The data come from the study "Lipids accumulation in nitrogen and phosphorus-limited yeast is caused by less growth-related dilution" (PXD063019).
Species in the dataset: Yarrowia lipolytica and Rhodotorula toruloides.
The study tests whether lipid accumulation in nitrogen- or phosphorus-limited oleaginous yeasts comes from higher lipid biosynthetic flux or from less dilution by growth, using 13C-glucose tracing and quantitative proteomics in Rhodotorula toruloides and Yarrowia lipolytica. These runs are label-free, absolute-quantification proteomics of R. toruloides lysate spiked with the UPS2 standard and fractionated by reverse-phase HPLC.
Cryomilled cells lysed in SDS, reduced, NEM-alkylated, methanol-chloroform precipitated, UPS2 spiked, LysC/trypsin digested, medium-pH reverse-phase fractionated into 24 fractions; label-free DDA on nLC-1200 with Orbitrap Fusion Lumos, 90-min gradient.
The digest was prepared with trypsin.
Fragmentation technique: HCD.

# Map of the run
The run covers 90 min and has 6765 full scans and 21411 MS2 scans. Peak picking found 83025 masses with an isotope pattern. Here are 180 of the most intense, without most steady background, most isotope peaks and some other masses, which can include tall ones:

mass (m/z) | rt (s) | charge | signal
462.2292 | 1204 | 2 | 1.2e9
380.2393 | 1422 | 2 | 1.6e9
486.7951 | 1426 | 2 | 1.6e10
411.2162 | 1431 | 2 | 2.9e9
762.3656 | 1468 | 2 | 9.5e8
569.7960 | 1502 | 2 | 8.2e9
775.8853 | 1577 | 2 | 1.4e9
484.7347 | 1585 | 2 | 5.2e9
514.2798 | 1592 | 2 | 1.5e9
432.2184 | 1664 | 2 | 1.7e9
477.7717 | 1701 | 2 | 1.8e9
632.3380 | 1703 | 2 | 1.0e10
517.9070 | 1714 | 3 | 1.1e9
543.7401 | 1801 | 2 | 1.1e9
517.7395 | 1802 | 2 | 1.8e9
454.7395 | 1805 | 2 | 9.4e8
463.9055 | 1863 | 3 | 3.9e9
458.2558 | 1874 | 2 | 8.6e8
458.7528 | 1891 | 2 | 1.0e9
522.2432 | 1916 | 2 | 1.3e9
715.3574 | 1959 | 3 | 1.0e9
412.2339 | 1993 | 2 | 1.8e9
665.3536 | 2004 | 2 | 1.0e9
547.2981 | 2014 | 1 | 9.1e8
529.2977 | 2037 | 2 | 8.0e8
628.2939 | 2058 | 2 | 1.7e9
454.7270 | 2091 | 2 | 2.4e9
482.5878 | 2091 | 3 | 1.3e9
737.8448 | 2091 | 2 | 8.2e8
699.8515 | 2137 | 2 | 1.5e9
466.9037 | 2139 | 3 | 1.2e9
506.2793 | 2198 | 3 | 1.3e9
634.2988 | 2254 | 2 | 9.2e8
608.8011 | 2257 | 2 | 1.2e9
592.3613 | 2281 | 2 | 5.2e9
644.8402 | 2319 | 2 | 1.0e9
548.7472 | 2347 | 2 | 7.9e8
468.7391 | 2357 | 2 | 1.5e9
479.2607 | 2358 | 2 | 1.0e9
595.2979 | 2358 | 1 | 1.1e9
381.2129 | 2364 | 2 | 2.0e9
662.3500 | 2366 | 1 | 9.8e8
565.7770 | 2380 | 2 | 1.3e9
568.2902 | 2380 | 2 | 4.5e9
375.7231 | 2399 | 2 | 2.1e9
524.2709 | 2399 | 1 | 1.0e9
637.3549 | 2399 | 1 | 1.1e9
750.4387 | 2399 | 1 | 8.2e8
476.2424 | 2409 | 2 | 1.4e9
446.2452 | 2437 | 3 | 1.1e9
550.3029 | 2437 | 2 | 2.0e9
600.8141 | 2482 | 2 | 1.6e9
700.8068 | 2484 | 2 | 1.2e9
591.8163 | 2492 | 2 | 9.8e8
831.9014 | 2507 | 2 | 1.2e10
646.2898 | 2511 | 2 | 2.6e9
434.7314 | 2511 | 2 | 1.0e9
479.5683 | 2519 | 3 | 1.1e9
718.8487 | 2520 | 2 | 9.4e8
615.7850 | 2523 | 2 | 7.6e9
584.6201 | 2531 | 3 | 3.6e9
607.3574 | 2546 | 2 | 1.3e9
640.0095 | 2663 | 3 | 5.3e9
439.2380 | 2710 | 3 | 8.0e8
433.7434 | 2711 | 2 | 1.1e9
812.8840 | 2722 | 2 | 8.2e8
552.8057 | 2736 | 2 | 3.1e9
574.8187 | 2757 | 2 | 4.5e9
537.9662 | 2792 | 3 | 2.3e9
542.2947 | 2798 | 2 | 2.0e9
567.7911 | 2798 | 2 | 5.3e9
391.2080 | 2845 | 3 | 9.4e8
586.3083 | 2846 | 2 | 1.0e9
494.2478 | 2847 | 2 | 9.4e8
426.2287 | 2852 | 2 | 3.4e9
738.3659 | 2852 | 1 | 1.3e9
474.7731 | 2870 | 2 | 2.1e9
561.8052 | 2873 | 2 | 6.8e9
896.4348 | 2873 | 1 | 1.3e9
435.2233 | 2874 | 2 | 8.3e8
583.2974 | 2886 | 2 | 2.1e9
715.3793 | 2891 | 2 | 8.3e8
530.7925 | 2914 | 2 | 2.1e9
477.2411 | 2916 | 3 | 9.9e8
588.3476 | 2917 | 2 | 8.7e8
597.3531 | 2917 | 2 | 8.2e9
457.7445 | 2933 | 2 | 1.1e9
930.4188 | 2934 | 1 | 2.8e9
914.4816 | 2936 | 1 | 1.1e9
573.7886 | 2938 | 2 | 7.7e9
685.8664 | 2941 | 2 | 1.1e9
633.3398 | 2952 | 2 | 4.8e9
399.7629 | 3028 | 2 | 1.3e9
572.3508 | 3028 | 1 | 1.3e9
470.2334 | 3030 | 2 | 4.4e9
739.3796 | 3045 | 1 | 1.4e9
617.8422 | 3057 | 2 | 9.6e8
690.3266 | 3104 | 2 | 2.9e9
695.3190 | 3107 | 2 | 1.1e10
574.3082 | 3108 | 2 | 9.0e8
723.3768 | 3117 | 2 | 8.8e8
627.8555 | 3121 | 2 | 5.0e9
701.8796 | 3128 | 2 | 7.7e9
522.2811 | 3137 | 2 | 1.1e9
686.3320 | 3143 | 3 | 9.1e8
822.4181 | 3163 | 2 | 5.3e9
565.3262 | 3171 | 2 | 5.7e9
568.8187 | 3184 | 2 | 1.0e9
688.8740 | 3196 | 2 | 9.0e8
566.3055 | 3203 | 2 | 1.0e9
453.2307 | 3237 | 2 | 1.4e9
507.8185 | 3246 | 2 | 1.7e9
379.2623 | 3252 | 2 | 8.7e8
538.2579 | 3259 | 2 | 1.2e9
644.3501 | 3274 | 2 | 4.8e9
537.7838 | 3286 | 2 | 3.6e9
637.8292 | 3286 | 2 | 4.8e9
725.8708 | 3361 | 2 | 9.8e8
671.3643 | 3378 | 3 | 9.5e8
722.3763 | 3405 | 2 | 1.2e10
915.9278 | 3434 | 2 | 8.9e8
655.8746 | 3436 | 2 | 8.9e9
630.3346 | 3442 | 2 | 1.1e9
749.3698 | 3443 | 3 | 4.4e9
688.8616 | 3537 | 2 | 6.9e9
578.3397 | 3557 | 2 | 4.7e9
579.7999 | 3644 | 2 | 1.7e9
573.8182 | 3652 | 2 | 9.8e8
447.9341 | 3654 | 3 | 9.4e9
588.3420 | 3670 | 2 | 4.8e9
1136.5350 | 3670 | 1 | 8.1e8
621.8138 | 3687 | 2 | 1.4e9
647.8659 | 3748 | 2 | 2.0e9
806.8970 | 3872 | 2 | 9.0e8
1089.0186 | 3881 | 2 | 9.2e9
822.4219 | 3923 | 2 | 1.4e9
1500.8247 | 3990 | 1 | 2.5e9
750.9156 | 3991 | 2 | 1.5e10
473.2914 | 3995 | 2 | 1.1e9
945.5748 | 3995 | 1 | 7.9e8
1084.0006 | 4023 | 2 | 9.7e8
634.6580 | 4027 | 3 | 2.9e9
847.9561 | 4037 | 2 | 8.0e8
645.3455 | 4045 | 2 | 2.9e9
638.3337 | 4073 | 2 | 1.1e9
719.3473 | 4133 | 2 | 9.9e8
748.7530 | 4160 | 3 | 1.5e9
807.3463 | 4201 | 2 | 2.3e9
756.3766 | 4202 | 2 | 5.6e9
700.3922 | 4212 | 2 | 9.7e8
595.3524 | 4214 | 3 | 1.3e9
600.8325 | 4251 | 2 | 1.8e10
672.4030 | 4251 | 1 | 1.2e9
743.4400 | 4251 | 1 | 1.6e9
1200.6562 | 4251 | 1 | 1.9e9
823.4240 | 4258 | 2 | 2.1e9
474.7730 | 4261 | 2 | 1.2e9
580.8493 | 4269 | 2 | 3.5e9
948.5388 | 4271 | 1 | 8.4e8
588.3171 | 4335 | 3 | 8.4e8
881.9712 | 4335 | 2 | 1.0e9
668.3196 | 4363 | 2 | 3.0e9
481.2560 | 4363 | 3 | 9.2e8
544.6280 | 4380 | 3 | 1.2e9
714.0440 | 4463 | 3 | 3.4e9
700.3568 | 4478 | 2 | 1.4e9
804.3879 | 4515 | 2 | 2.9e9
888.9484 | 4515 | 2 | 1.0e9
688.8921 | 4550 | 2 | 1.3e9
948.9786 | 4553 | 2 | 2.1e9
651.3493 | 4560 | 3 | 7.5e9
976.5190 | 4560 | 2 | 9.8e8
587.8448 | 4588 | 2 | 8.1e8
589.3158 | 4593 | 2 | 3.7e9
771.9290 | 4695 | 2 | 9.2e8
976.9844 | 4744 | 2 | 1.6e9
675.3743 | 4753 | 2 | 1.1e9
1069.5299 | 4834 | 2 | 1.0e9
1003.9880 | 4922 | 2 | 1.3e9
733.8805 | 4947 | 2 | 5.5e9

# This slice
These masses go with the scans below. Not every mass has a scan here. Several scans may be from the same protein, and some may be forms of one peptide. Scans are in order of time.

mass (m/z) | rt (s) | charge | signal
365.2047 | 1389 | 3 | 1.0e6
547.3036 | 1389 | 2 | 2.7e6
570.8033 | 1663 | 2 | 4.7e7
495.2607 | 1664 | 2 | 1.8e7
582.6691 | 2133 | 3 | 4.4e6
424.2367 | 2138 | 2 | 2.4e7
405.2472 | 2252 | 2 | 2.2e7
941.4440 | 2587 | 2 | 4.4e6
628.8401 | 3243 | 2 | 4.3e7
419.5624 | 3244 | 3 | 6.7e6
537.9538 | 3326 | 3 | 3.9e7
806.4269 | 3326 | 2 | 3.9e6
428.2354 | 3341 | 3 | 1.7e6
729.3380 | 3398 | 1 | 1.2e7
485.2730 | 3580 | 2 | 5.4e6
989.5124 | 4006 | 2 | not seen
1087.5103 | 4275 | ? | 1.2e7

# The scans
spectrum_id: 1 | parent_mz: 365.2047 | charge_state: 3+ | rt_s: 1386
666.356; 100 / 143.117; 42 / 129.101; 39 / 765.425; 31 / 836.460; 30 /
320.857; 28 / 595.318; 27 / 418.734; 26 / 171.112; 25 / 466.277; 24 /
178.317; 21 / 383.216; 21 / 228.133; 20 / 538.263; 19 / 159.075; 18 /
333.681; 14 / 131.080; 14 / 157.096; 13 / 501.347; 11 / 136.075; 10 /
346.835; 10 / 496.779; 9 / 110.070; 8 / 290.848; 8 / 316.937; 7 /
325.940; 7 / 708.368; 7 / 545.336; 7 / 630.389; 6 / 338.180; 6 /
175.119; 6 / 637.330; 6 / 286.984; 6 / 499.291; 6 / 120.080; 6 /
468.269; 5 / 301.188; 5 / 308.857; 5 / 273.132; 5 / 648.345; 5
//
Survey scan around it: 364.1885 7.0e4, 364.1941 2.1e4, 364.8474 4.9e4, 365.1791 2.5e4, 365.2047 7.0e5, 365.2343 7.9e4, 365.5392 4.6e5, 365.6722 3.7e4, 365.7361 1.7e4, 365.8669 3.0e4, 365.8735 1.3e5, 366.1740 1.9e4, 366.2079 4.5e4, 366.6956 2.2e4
Peaks accounted for: 466.277 y3 | 595.318 y4 | 666.356 y5 | 333.681 y5²⁺ | 765.425 y6 | 383.216 y6²⁺ | 836.460 y7 | 418.734 y7²⁺ | 468.269 y8²⁺ | 496.779 y9²⁺ | 159.075 b2 | 499.291 b6 | 129.101 y1-H2O | 648.345 y5-H2O | 131.080 a2 | 143.117 internal VA-CO | 157.096 internal GV | 171.112 internal VA | 228.133 internal GVA | 136.075 imm. Y
Call: TGVAVAEYRK
Match confidence: high

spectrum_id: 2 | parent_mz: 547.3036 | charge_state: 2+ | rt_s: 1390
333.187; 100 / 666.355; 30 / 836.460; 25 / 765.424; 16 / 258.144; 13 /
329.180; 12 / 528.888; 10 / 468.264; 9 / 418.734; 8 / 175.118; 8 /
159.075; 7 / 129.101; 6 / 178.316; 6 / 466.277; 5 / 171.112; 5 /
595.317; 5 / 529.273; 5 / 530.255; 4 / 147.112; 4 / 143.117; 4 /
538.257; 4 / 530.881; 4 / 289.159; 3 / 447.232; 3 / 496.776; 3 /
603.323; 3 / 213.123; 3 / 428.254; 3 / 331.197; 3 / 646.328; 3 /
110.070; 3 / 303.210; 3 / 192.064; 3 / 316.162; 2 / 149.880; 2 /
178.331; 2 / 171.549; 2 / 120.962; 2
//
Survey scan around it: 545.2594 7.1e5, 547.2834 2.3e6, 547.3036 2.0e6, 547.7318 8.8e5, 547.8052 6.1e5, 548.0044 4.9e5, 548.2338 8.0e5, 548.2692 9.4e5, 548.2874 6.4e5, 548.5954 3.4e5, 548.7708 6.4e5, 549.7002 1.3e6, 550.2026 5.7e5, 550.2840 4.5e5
The same neutral mass as scan 1, in a different charge state and at about the same time. Recurring here: scan 1's y3, y4, y5, y6, y7, y7²⁺, y8²⁺ and y9²⁺.
Peaks accounted for: 147.112 y1 | 303.210 y2 | 466.277 y3 | 595.317 y4 | 666.355 y5 | 765.424 y6 | 836.460 y7 | 418.734 y7²⁺ | 468.264 y8²⁺ | 496.776 y9²⁺ | 159.075 b2 | 258.144 b3 | 329.180 b4 | 428.254 b5 | 129.101 y1-H2O | 143.117 internal VA-CO | 171.112 internal VA
Call: TGVAVAEYRK
Match confidence: high

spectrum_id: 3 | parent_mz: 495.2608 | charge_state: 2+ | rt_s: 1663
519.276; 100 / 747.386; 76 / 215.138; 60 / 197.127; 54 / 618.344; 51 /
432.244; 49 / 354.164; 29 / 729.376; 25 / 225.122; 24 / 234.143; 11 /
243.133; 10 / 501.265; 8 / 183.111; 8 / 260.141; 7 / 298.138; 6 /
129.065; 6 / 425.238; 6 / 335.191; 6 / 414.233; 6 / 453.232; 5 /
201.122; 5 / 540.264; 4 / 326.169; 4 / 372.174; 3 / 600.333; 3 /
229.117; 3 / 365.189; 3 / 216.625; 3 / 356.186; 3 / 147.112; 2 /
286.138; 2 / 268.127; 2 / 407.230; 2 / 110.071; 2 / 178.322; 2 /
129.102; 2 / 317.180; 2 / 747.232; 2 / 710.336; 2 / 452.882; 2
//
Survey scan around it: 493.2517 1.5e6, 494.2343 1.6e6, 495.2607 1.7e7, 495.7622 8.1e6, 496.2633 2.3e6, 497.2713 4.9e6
Peaks accounted for: 147.112 y1 | 234.143 y2 | 335.191 y3 | 432.244 y4 | 216.625 y4²⁺ | 519.276 y5 | 260.141 y5²⁺ | 618.344 y6 | 747.386 y7 | 243.133 b2 | 372.174 b3 | 129.102 y1-H2O | 317.180 y3-H2O | 414.233 y4-H2O | 501.265 y5-H2O | 600.333 y6-H2O | 729.376 y7-H2O | 365.189 y7-H2O²⁺ | 225.122 b2-H2O | 354.164 b3-H2O | 453.232 b4-H2O | 540.264 b5-H2O | 215.138 a2 | 201.122 internal EV-CO | 229.117 internal EV | 268.127 internal SPT-H2O | 286.138 internal SPT
Call: EIEVSPTSK
Match confidence: high

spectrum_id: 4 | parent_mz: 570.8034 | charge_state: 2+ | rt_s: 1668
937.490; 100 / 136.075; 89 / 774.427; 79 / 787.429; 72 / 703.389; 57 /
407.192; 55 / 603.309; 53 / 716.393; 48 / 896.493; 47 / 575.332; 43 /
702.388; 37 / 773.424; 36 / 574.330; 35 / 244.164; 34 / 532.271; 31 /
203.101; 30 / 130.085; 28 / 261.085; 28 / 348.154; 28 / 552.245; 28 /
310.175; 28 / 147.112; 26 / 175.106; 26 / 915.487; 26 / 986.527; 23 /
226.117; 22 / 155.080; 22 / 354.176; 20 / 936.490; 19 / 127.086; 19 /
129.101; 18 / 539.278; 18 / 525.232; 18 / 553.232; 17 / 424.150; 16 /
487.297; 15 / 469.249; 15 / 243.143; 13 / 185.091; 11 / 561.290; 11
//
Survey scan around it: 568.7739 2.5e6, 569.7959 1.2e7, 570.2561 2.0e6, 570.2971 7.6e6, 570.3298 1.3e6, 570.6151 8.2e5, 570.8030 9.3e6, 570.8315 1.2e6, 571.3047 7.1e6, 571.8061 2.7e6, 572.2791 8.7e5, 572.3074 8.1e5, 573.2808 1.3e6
Peaks accounted for: 147.112 y1 | 532.271 y5 | 603.309 y6 | 716.393 y7 | 787.429 y8 | 915.487 y9 | 986.527 y10 | 155.080 b2 | 226.117 b3 | 354.176 b4 | 129.101 y1-H2O | 130.085 y1-NH3 | 127.086 a2
Call: GPAQALAGAQEK
Match confidence: high
Probable co-eluting peptide: TTYAQSAQIR (2+, m/z 569.80): 203.101 b2 | 487.297 y4 | 574.330 y5 | 702.388 y6 | 773.424 y7 | 936.490 y8

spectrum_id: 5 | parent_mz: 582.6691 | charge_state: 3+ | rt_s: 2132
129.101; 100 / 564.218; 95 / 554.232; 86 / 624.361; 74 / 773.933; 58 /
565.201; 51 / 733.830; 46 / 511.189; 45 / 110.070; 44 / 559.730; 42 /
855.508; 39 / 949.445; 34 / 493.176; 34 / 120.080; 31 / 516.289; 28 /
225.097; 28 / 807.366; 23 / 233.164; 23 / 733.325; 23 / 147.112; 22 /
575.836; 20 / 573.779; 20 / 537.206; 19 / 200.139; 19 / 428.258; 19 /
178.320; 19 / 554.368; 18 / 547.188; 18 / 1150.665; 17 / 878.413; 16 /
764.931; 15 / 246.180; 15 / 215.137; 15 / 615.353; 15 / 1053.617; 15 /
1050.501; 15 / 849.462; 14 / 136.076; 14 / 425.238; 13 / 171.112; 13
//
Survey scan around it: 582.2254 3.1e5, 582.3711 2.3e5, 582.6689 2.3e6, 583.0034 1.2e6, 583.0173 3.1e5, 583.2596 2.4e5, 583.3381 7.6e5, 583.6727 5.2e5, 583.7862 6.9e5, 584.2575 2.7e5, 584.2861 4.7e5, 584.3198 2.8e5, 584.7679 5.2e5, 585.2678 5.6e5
Peaks accounted for: 147.112 y1 | 855.508 y7 | 428.258 y7²⁺ | 1053.617 y9 | 1150.665 y10 | 575.836 y10²⁺ | 624.361 y11²⁺ | 773.933 y14²⁺ | 516.289 y14³⁺ | 200.139 b2 | 129.101 y1-H2O | 615.353 y11-H2O²⁺ | 764.931 y14-H2O²⁺
Call: AKPTTPPPTPSKPWLK
Match confidence: fairly high

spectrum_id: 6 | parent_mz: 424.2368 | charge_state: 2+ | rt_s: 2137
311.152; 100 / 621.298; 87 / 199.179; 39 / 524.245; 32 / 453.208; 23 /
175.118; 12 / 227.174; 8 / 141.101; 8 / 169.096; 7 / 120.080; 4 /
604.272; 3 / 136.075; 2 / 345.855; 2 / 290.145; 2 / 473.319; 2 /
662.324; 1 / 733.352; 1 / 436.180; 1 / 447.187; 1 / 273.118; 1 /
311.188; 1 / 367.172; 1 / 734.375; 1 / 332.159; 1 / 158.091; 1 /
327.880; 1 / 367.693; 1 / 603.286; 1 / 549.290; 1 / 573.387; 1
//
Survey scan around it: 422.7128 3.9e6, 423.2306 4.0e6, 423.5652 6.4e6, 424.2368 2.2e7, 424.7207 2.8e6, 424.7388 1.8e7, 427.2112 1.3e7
Peaks accounted for: 175.118 y1 | 290.145 y2 | 453.208 y3 | 524.245 y4 | 621.298 y5 | 311.152 y5²⁺ | 734.375 y6 | 367.693 y6²⁺ | 227.174 b2 | 158.091 y1-NH3 | 273.118 y2-NH3 | 436.180 y3-NH3 | 603.286 y5-H2O | 604.272 y5-NH3 | 199.179 a2 | 141.101 internal PA-CO | 169.096 internal PA | 332.159 internal PAY | 447.187 internal PAYD | 136.075 imm. Y
Call: LLPAYDR
Match confidence: high

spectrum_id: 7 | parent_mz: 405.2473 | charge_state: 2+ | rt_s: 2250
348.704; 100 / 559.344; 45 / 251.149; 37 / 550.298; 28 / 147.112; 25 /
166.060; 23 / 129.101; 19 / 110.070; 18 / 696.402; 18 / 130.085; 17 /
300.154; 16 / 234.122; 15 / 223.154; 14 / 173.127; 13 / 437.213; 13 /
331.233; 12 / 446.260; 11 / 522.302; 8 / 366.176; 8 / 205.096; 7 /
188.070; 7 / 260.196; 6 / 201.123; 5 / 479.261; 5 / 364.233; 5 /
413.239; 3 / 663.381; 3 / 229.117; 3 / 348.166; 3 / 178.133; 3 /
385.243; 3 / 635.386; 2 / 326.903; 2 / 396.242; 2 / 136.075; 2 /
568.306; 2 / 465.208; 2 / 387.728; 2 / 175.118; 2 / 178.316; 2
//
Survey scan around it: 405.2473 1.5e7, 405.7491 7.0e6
Peaks accounted for: 147.112 y1 | 260.196 y2 | 331.233 y3 | 446.260 y4 | 559.344 y5 | 696.402 y6 | 348.704 y6²⁺ | 251.149 b2 | 364.233 b3 | 479.261 b4 | 550.298 b5 | 663.381 b6 | 129.101 y1-H2O | 130.085 y1-NH3 | 223.154 a2 | 522.302 a5 | 635.386 a6 | 396.242 prec-H2O²⁺ | 201.123 internal LD-CO | 229.117 internal LD | 300.154 internal LDA | 366.176 internal HLD | 413.239 internal LDAL | 437.213 internal HLDA | 110.070 imm. H
Call: IHLDALK
Match confidence: high

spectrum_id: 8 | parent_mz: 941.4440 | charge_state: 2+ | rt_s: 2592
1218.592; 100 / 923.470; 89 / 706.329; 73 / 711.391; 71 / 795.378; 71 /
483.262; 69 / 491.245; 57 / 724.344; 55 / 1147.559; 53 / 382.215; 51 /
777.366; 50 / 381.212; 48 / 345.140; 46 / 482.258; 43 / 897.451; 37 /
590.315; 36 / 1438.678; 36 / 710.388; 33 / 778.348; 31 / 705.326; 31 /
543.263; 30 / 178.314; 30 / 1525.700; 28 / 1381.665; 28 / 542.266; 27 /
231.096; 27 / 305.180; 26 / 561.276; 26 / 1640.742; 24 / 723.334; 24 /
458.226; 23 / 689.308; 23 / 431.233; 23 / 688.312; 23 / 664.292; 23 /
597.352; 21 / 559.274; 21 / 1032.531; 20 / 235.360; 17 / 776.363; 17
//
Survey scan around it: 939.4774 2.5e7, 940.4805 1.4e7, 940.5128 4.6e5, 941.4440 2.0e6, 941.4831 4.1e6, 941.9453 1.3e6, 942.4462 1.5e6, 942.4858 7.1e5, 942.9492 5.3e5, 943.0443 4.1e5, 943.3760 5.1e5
Peaks accounted for: 305.180 y3 | 491.245 y5 | 590.315 y6 | 1032.531 y10 | 1147.559 y11 | 1218.592 y12 | 1381.665 y13 | 1438.678 y14 | 1525.700 y15 | 1640.742 y16 | 664.292 b7 | 345.140 internal GQ[Deamidated]TG
Call: AAVDSGYADNSLQVGQ[Deamidated]TGK
Match confidence: high

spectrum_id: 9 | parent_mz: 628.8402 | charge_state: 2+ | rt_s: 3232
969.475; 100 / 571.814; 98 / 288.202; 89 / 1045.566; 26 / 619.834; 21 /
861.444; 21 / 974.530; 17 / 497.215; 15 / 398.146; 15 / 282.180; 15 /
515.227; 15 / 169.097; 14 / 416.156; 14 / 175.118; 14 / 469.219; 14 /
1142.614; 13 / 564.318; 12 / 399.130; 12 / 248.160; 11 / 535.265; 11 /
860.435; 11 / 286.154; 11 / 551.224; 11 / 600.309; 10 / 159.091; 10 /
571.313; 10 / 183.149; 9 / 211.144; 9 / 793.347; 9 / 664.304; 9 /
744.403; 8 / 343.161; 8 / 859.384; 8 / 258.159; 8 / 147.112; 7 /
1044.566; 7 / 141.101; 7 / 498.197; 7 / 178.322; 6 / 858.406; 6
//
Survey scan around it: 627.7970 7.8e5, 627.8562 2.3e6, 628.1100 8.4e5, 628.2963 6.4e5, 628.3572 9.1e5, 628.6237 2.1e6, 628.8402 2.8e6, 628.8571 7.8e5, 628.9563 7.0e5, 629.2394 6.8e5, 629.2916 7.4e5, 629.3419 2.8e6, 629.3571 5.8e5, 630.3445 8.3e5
Peaks accounted for: 175.118 y1 | 288.202 y2 | 744.403 y6 | 564.318 y9²⁺ | 286.154 b2 | 969.475 b8 | 619.834 prec-H2O²⁺
Call: ERLNPPFDLR
Match confidence: fairly high

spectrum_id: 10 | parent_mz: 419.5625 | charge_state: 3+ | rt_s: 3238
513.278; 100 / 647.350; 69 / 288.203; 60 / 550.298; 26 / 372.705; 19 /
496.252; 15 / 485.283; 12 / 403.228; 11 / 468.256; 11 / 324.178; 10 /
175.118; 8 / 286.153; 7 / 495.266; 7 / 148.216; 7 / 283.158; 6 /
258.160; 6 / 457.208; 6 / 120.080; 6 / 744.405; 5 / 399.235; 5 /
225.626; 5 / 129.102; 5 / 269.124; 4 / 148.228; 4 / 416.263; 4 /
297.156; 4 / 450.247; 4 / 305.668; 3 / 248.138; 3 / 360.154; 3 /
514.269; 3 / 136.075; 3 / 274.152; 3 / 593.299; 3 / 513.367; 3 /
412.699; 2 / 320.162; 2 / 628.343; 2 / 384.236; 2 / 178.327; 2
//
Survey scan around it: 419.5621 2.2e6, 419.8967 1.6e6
Same neutral mass as scan 9, in a different charge state and at about the same time. Shared peaks include that scan's b2, y1, y2 and y6.
Peaks accounted for: 175.118 y1 | 288.203 y2 | 403.228 y3 | 550.298 y4 | 647.350 y5 | 324.178 y5²⁺ | 744.405 y6 | 372.705 y6²⁺ | 286.153 b2 | 399.235 b3 | 513.278 b4 | 305.668 b5²⁺ | 269.124 b2-NH3 | 495.266 b4-H2O | 496.252 b4-NH3 | 248.138 b4-H2O²⁺ | 593.299 b5-NH3 | 297.156 b5-NH3²⁺ | 485.283 a4 | 360.154 internal PFD | 384.236 internal RLN | 457.208 internal PPFD | 120.080 imm. F
Call: ERLNPPFDLR
Match confidence: high

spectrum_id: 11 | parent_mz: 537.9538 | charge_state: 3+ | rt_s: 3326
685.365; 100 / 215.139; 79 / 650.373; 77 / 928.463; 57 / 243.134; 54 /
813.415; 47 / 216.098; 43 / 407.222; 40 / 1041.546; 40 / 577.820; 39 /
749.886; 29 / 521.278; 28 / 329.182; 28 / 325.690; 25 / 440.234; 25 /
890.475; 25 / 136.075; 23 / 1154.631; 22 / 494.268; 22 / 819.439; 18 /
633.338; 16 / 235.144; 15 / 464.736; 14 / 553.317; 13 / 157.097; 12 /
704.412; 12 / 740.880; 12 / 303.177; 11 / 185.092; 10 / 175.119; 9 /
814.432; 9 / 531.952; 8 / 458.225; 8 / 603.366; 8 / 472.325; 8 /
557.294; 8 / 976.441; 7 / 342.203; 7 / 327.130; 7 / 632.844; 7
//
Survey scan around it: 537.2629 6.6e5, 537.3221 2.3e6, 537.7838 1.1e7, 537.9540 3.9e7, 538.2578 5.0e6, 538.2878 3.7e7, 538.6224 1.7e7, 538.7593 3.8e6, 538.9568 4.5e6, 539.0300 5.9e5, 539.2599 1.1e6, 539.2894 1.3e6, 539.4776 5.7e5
Peaks accounted for: 175.119 y1 | 303.177 y2 | 440.234 y3 | 553.317 y4 | 650.373 y5 | 325.690 y5²⁺ | 407.222 y6²⁺ | 928.463 y7 | 464.736 y7²⁺ | 1041.546 y8 | 521.278 y8²⁺ | 1154.631 y9 | 577.820 y9²⁺ | 685.365 y11²⁺ | 749.886 y12²⁺ | 243.134 b2 | 458.225 b4 | 632.844 y10-H2O²⁺ | 740.880 y12-H2O²⁺ | 215.139 a2 | 531.952 prec-H2O³⁺ | 216.098 internal SQ | 329.182 internal SQL | 342.203 internal LLD | 136.075 imm. Y
Call: LESQLLDYPIHQR
Match confidence: high

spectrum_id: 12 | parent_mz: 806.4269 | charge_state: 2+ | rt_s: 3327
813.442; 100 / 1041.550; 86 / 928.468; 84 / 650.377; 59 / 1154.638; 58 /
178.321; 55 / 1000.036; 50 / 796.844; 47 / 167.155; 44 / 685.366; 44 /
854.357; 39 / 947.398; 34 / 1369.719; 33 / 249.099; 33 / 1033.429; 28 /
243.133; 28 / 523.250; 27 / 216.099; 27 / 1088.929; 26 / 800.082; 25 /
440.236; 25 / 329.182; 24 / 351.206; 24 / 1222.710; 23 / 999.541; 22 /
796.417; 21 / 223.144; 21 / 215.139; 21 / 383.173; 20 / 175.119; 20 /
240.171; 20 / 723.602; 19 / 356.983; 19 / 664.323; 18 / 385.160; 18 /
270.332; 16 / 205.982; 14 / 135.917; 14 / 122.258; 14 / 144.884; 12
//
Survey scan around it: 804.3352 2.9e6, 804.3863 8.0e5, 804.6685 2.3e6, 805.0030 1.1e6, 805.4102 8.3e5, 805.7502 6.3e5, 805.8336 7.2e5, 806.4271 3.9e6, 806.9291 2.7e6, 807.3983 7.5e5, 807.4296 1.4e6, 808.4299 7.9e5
Same neutral mass as scan 11, at another charge and at about the same time. The peaks in common include that scan's b2, y1, y3, y5, y7, y8, y9 and y11²⁺.
Peaks accounted for: 175.119 y1 | 440.236 y3 | 650.377 y5 | 813.442 y6 | 928.468 y7 | 1041.550 y8 | 1154.638 y9 | 1369.719 y11 | 685.366 y11²⁺ | 243.133 b2 | 796.417 y6-NH3 | 215.139 a2 | 216.099 internal SQ | 329.182 internal SQL
Call: LESQLLDYPIHQR
Match confidence: high

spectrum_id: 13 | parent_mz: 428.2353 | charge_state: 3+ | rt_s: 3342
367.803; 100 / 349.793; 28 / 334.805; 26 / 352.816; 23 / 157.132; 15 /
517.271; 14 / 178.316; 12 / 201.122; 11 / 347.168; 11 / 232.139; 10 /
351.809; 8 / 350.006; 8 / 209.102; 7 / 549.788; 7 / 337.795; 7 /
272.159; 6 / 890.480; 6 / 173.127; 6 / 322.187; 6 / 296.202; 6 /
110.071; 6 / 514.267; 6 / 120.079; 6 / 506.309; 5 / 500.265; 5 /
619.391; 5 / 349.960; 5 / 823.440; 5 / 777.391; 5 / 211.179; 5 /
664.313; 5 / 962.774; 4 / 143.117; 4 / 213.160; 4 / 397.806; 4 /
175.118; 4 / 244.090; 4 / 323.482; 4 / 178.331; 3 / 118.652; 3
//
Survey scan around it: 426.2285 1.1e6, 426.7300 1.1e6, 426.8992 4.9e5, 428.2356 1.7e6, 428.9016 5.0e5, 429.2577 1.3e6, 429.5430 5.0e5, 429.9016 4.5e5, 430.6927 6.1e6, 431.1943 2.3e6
Peaks accounted for: 175.118 y1 | 232.139 y2 | 347.168 y3 | 517.271 y5 | 664.313 y6 | 777.391 y7 | 890.480 y8 | 514.267 y9²⁺ | 549.788 y10²⁺ | 506.309 b5 | 619.391 b6 | 823.440 b8 | 157.132 a2 | 322.187 internal LAH | 110.071 imm. H
Call: ALAHLLM[Oxidation]GIDGR
Match confidence: high

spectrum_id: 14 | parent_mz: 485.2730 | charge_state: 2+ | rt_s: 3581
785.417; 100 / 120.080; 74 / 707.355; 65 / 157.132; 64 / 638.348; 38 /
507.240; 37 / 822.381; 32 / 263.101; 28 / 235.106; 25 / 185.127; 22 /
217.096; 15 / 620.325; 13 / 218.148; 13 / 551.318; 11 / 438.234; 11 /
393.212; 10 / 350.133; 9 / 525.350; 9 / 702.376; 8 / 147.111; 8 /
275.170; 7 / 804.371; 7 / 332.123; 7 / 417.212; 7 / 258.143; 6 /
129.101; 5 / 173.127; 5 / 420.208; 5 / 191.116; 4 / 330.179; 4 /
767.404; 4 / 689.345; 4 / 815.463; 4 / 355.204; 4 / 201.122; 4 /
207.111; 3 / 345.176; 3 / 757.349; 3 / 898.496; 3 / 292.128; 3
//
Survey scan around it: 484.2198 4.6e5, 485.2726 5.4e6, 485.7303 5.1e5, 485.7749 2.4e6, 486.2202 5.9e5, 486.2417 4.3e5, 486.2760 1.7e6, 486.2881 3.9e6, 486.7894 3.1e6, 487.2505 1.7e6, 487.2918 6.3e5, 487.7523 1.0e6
Peaks accounted for: 147.111 y1 | 275.170 y2 | 438.234 y3 | 551.318 y4 | 638.348 y5 | 785.417 y6 | 393.212 y6²⁺ | 898.496 y7 | 185.127 b2 | 129.101 y1-H2O | 258.143 y2-NH3 | 767.404 y6-H2O | 157.132 a2 | 173.127 internal SL-CO | 201.122 internal SL | 207.111 internal FS-CO | 217.096 internal FS-H2O | 235.106 internal FS | 292.128 internal YQ | 120.080 imm. F
Call: ALFSLYQK
Match confidence: high

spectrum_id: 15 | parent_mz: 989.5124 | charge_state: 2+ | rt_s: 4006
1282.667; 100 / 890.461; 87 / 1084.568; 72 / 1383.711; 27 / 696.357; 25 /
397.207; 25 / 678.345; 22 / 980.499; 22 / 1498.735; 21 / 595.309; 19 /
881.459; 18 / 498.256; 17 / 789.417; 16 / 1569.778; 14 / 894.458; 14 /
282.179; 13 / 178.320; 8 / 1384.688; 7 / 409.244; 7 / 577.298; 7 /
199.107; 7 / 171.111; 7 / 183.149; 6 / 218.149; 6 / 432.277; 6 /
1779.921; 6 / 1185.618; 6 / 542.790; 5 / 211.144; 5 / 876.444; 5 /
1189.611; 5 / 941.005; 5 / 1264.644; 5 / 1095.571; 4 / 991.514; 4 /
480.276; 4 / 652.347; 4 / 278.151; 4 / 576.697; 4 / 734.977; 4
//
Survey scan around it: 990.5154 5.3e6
Peaks accounted for: 218.149 y2 | 432.277 y4 | 789.417 y7 | 890.461 y8 | 1084.568 y10 | 542.790 y10²⁺ | 1185.618 y11 | 1282.667 y12 | 1383.711 y13 | 1498.735 y14 | 1569.778 y15 | 1779.921 y17 | 199.107 b2 | 409.244 b4 | 480.276 b5 | 595.309 b6 | 696.357 b7 | 894.458 b9 | 991.514 b10 | 1189.611 b12 | 1264.644 y12-H2O | 881.459 y17-H2O²⁺ | 278.151 b3-H2O | 577.298 b6-H2O | 678.345 b7-H2O | 876.444 b9-H2O | 171.111 a2 | 980.499 prec-H2O²⁺ | 183.149 internal PL-CO | 211.144 internal PL | 282.179 internal PLA | 397.207 internal PLAD | 498.256 internal PLADT
Call: PTPLADTPTPPTPMETIAK
Match confidence: high

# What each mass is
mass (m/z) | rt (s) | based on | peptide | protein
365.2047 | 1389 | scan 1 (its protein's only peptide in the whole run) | TGVAVAEYRK | RHTO0S03e03092g1_1 (A0A061AKI5) (rests on one peptide)
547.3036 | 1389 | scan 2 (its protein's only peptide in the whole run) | TGVAVAEYRK | RHTO0S03e03092g1_1 (A0A061AKI5) (rests on one peptide)
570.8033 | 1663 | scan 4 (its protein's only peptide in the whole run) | GPAQALAGAQEK | Actin-related protein 2/3 complex subunit 5 (A0A0K3CMY7) (rests on one peptide)
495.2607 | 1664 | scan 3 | EIEVSPTSK | BY PROTMAP: gi|472587509|gb|EMS25005.1| cohesin complex subunit SA-1/2 [Rhodosporidium toruloides NP11] gi|647398558|emb|CDR42575.1| RHTO0S07e01508g1_1 [Rhodosporidium toruloides] (A0A0K3CDJ1)
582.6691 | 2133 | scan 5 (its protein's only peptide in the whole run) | AKPTTPPPTPSKPWLK | Uncharacterized protein (A0A0K3CQW0) (rests on one peptide)
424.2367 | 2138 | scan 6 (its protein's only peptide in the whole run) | LLPAYDR | BY PROTMAP: gi|472583631|gb|EMS21264.1| histone-binding protein [Rhodosporidium toruloides NP11] gi|647396993|emb|CDR39760.1| RHTO0S04e08856g1_1 [Rhodosporidium toruloides] (A0A0K3C7N8) (rests on one peptide)
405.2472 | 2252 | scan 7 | IHLDALK | BY PROTMAP: gi|472587509|gb|EMS25005.1| cohesin complex subunit SA-1/2 [Rhodosporidium toruloides NP11] gi|647398558|emb|CDR42575.1| RHTO0S07e01508g1_1 [Rhodosporidium toruloides] (A0A0K3CDJ1)
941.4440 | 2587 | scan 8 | AAVDSGYADNSLQVGQ[Deamidated]TGK | Probable electron transfer flavoprotein subunit alpha (A0A061BB11)
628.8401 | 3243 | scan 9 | ERLNPPFDLR | Acyl-coenzyme A oxidase (A0A0K3CME7)
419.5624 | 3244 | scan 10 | ERLNPPFDLR | Acyl-coenzyme A oxidase (A0A0K3CME7)
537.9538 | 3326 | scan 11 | LESQLLDYPIHQR | Acyl-coenzyme A oxidase (A0A0K3CME7)
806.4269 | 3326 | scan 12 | LESQLLDYPIHQR | Acyl-coenzyme A oxidase (A0A0K3CME7)
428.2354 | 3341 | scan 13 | ALAHLLM[Oxidation]GIDGR | BY PROTMAP: gi|472587509|gb|EMS25005.1| cohesin complex subunit SA-1/2 [Rhodosporidium toruloides NP11] gi|647398558|emb|CDR42575.1| RHTO0S07e01508g1_1 [Rhodosporidium toruloides] (A0A0K3CDJ1)
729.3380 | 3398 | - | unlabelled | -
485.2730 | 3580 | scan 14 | ALFSLYQK | BY PROTMAP: gi|472587509|gb|EMS25005.1| cohesin complex subunit SA-1/2 [Rhodosporidium toruloides NP11] gi|647398558|emb|CDR42575.1| RHTO0S07e01508g1_1 [Rhodosporidium toruloides] (A0A0K3CDJ1)
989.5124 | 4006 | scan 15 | PTPLADTPTPPTPMETIAK | Acyl-coenzyme A oxidase (A0A0K3CME7)
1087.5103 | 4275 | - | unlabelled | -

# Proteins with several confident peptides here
- Scans 3, 7, 13 and 14: 4 peptides of BY PROTMAP: gi|472587509|gb|EMS25005.1| cohesin complex subunit SA-1/2 [Rhodosporidium toruloides NP11] gi|647398558|emb|CDR42575.1| RHTO0S07e01508g1_1 [Rhodosporidium toruloides] (FGENESH: predicted gene_7.15, A0A0K3CDJ1). These scans cover residues 422-429, 1248-1254, 1281-1292 and 1309-1317 of its 1530 residues.
- Scans 9, 10, 11, 12 and 15: 3 peptides of Acyl-coenzyme A oxidase (FGENESH: predicted gene_11.7, A0A0K3CME7). These scans cover residues 2-30 and 327-339 of its 728 residues.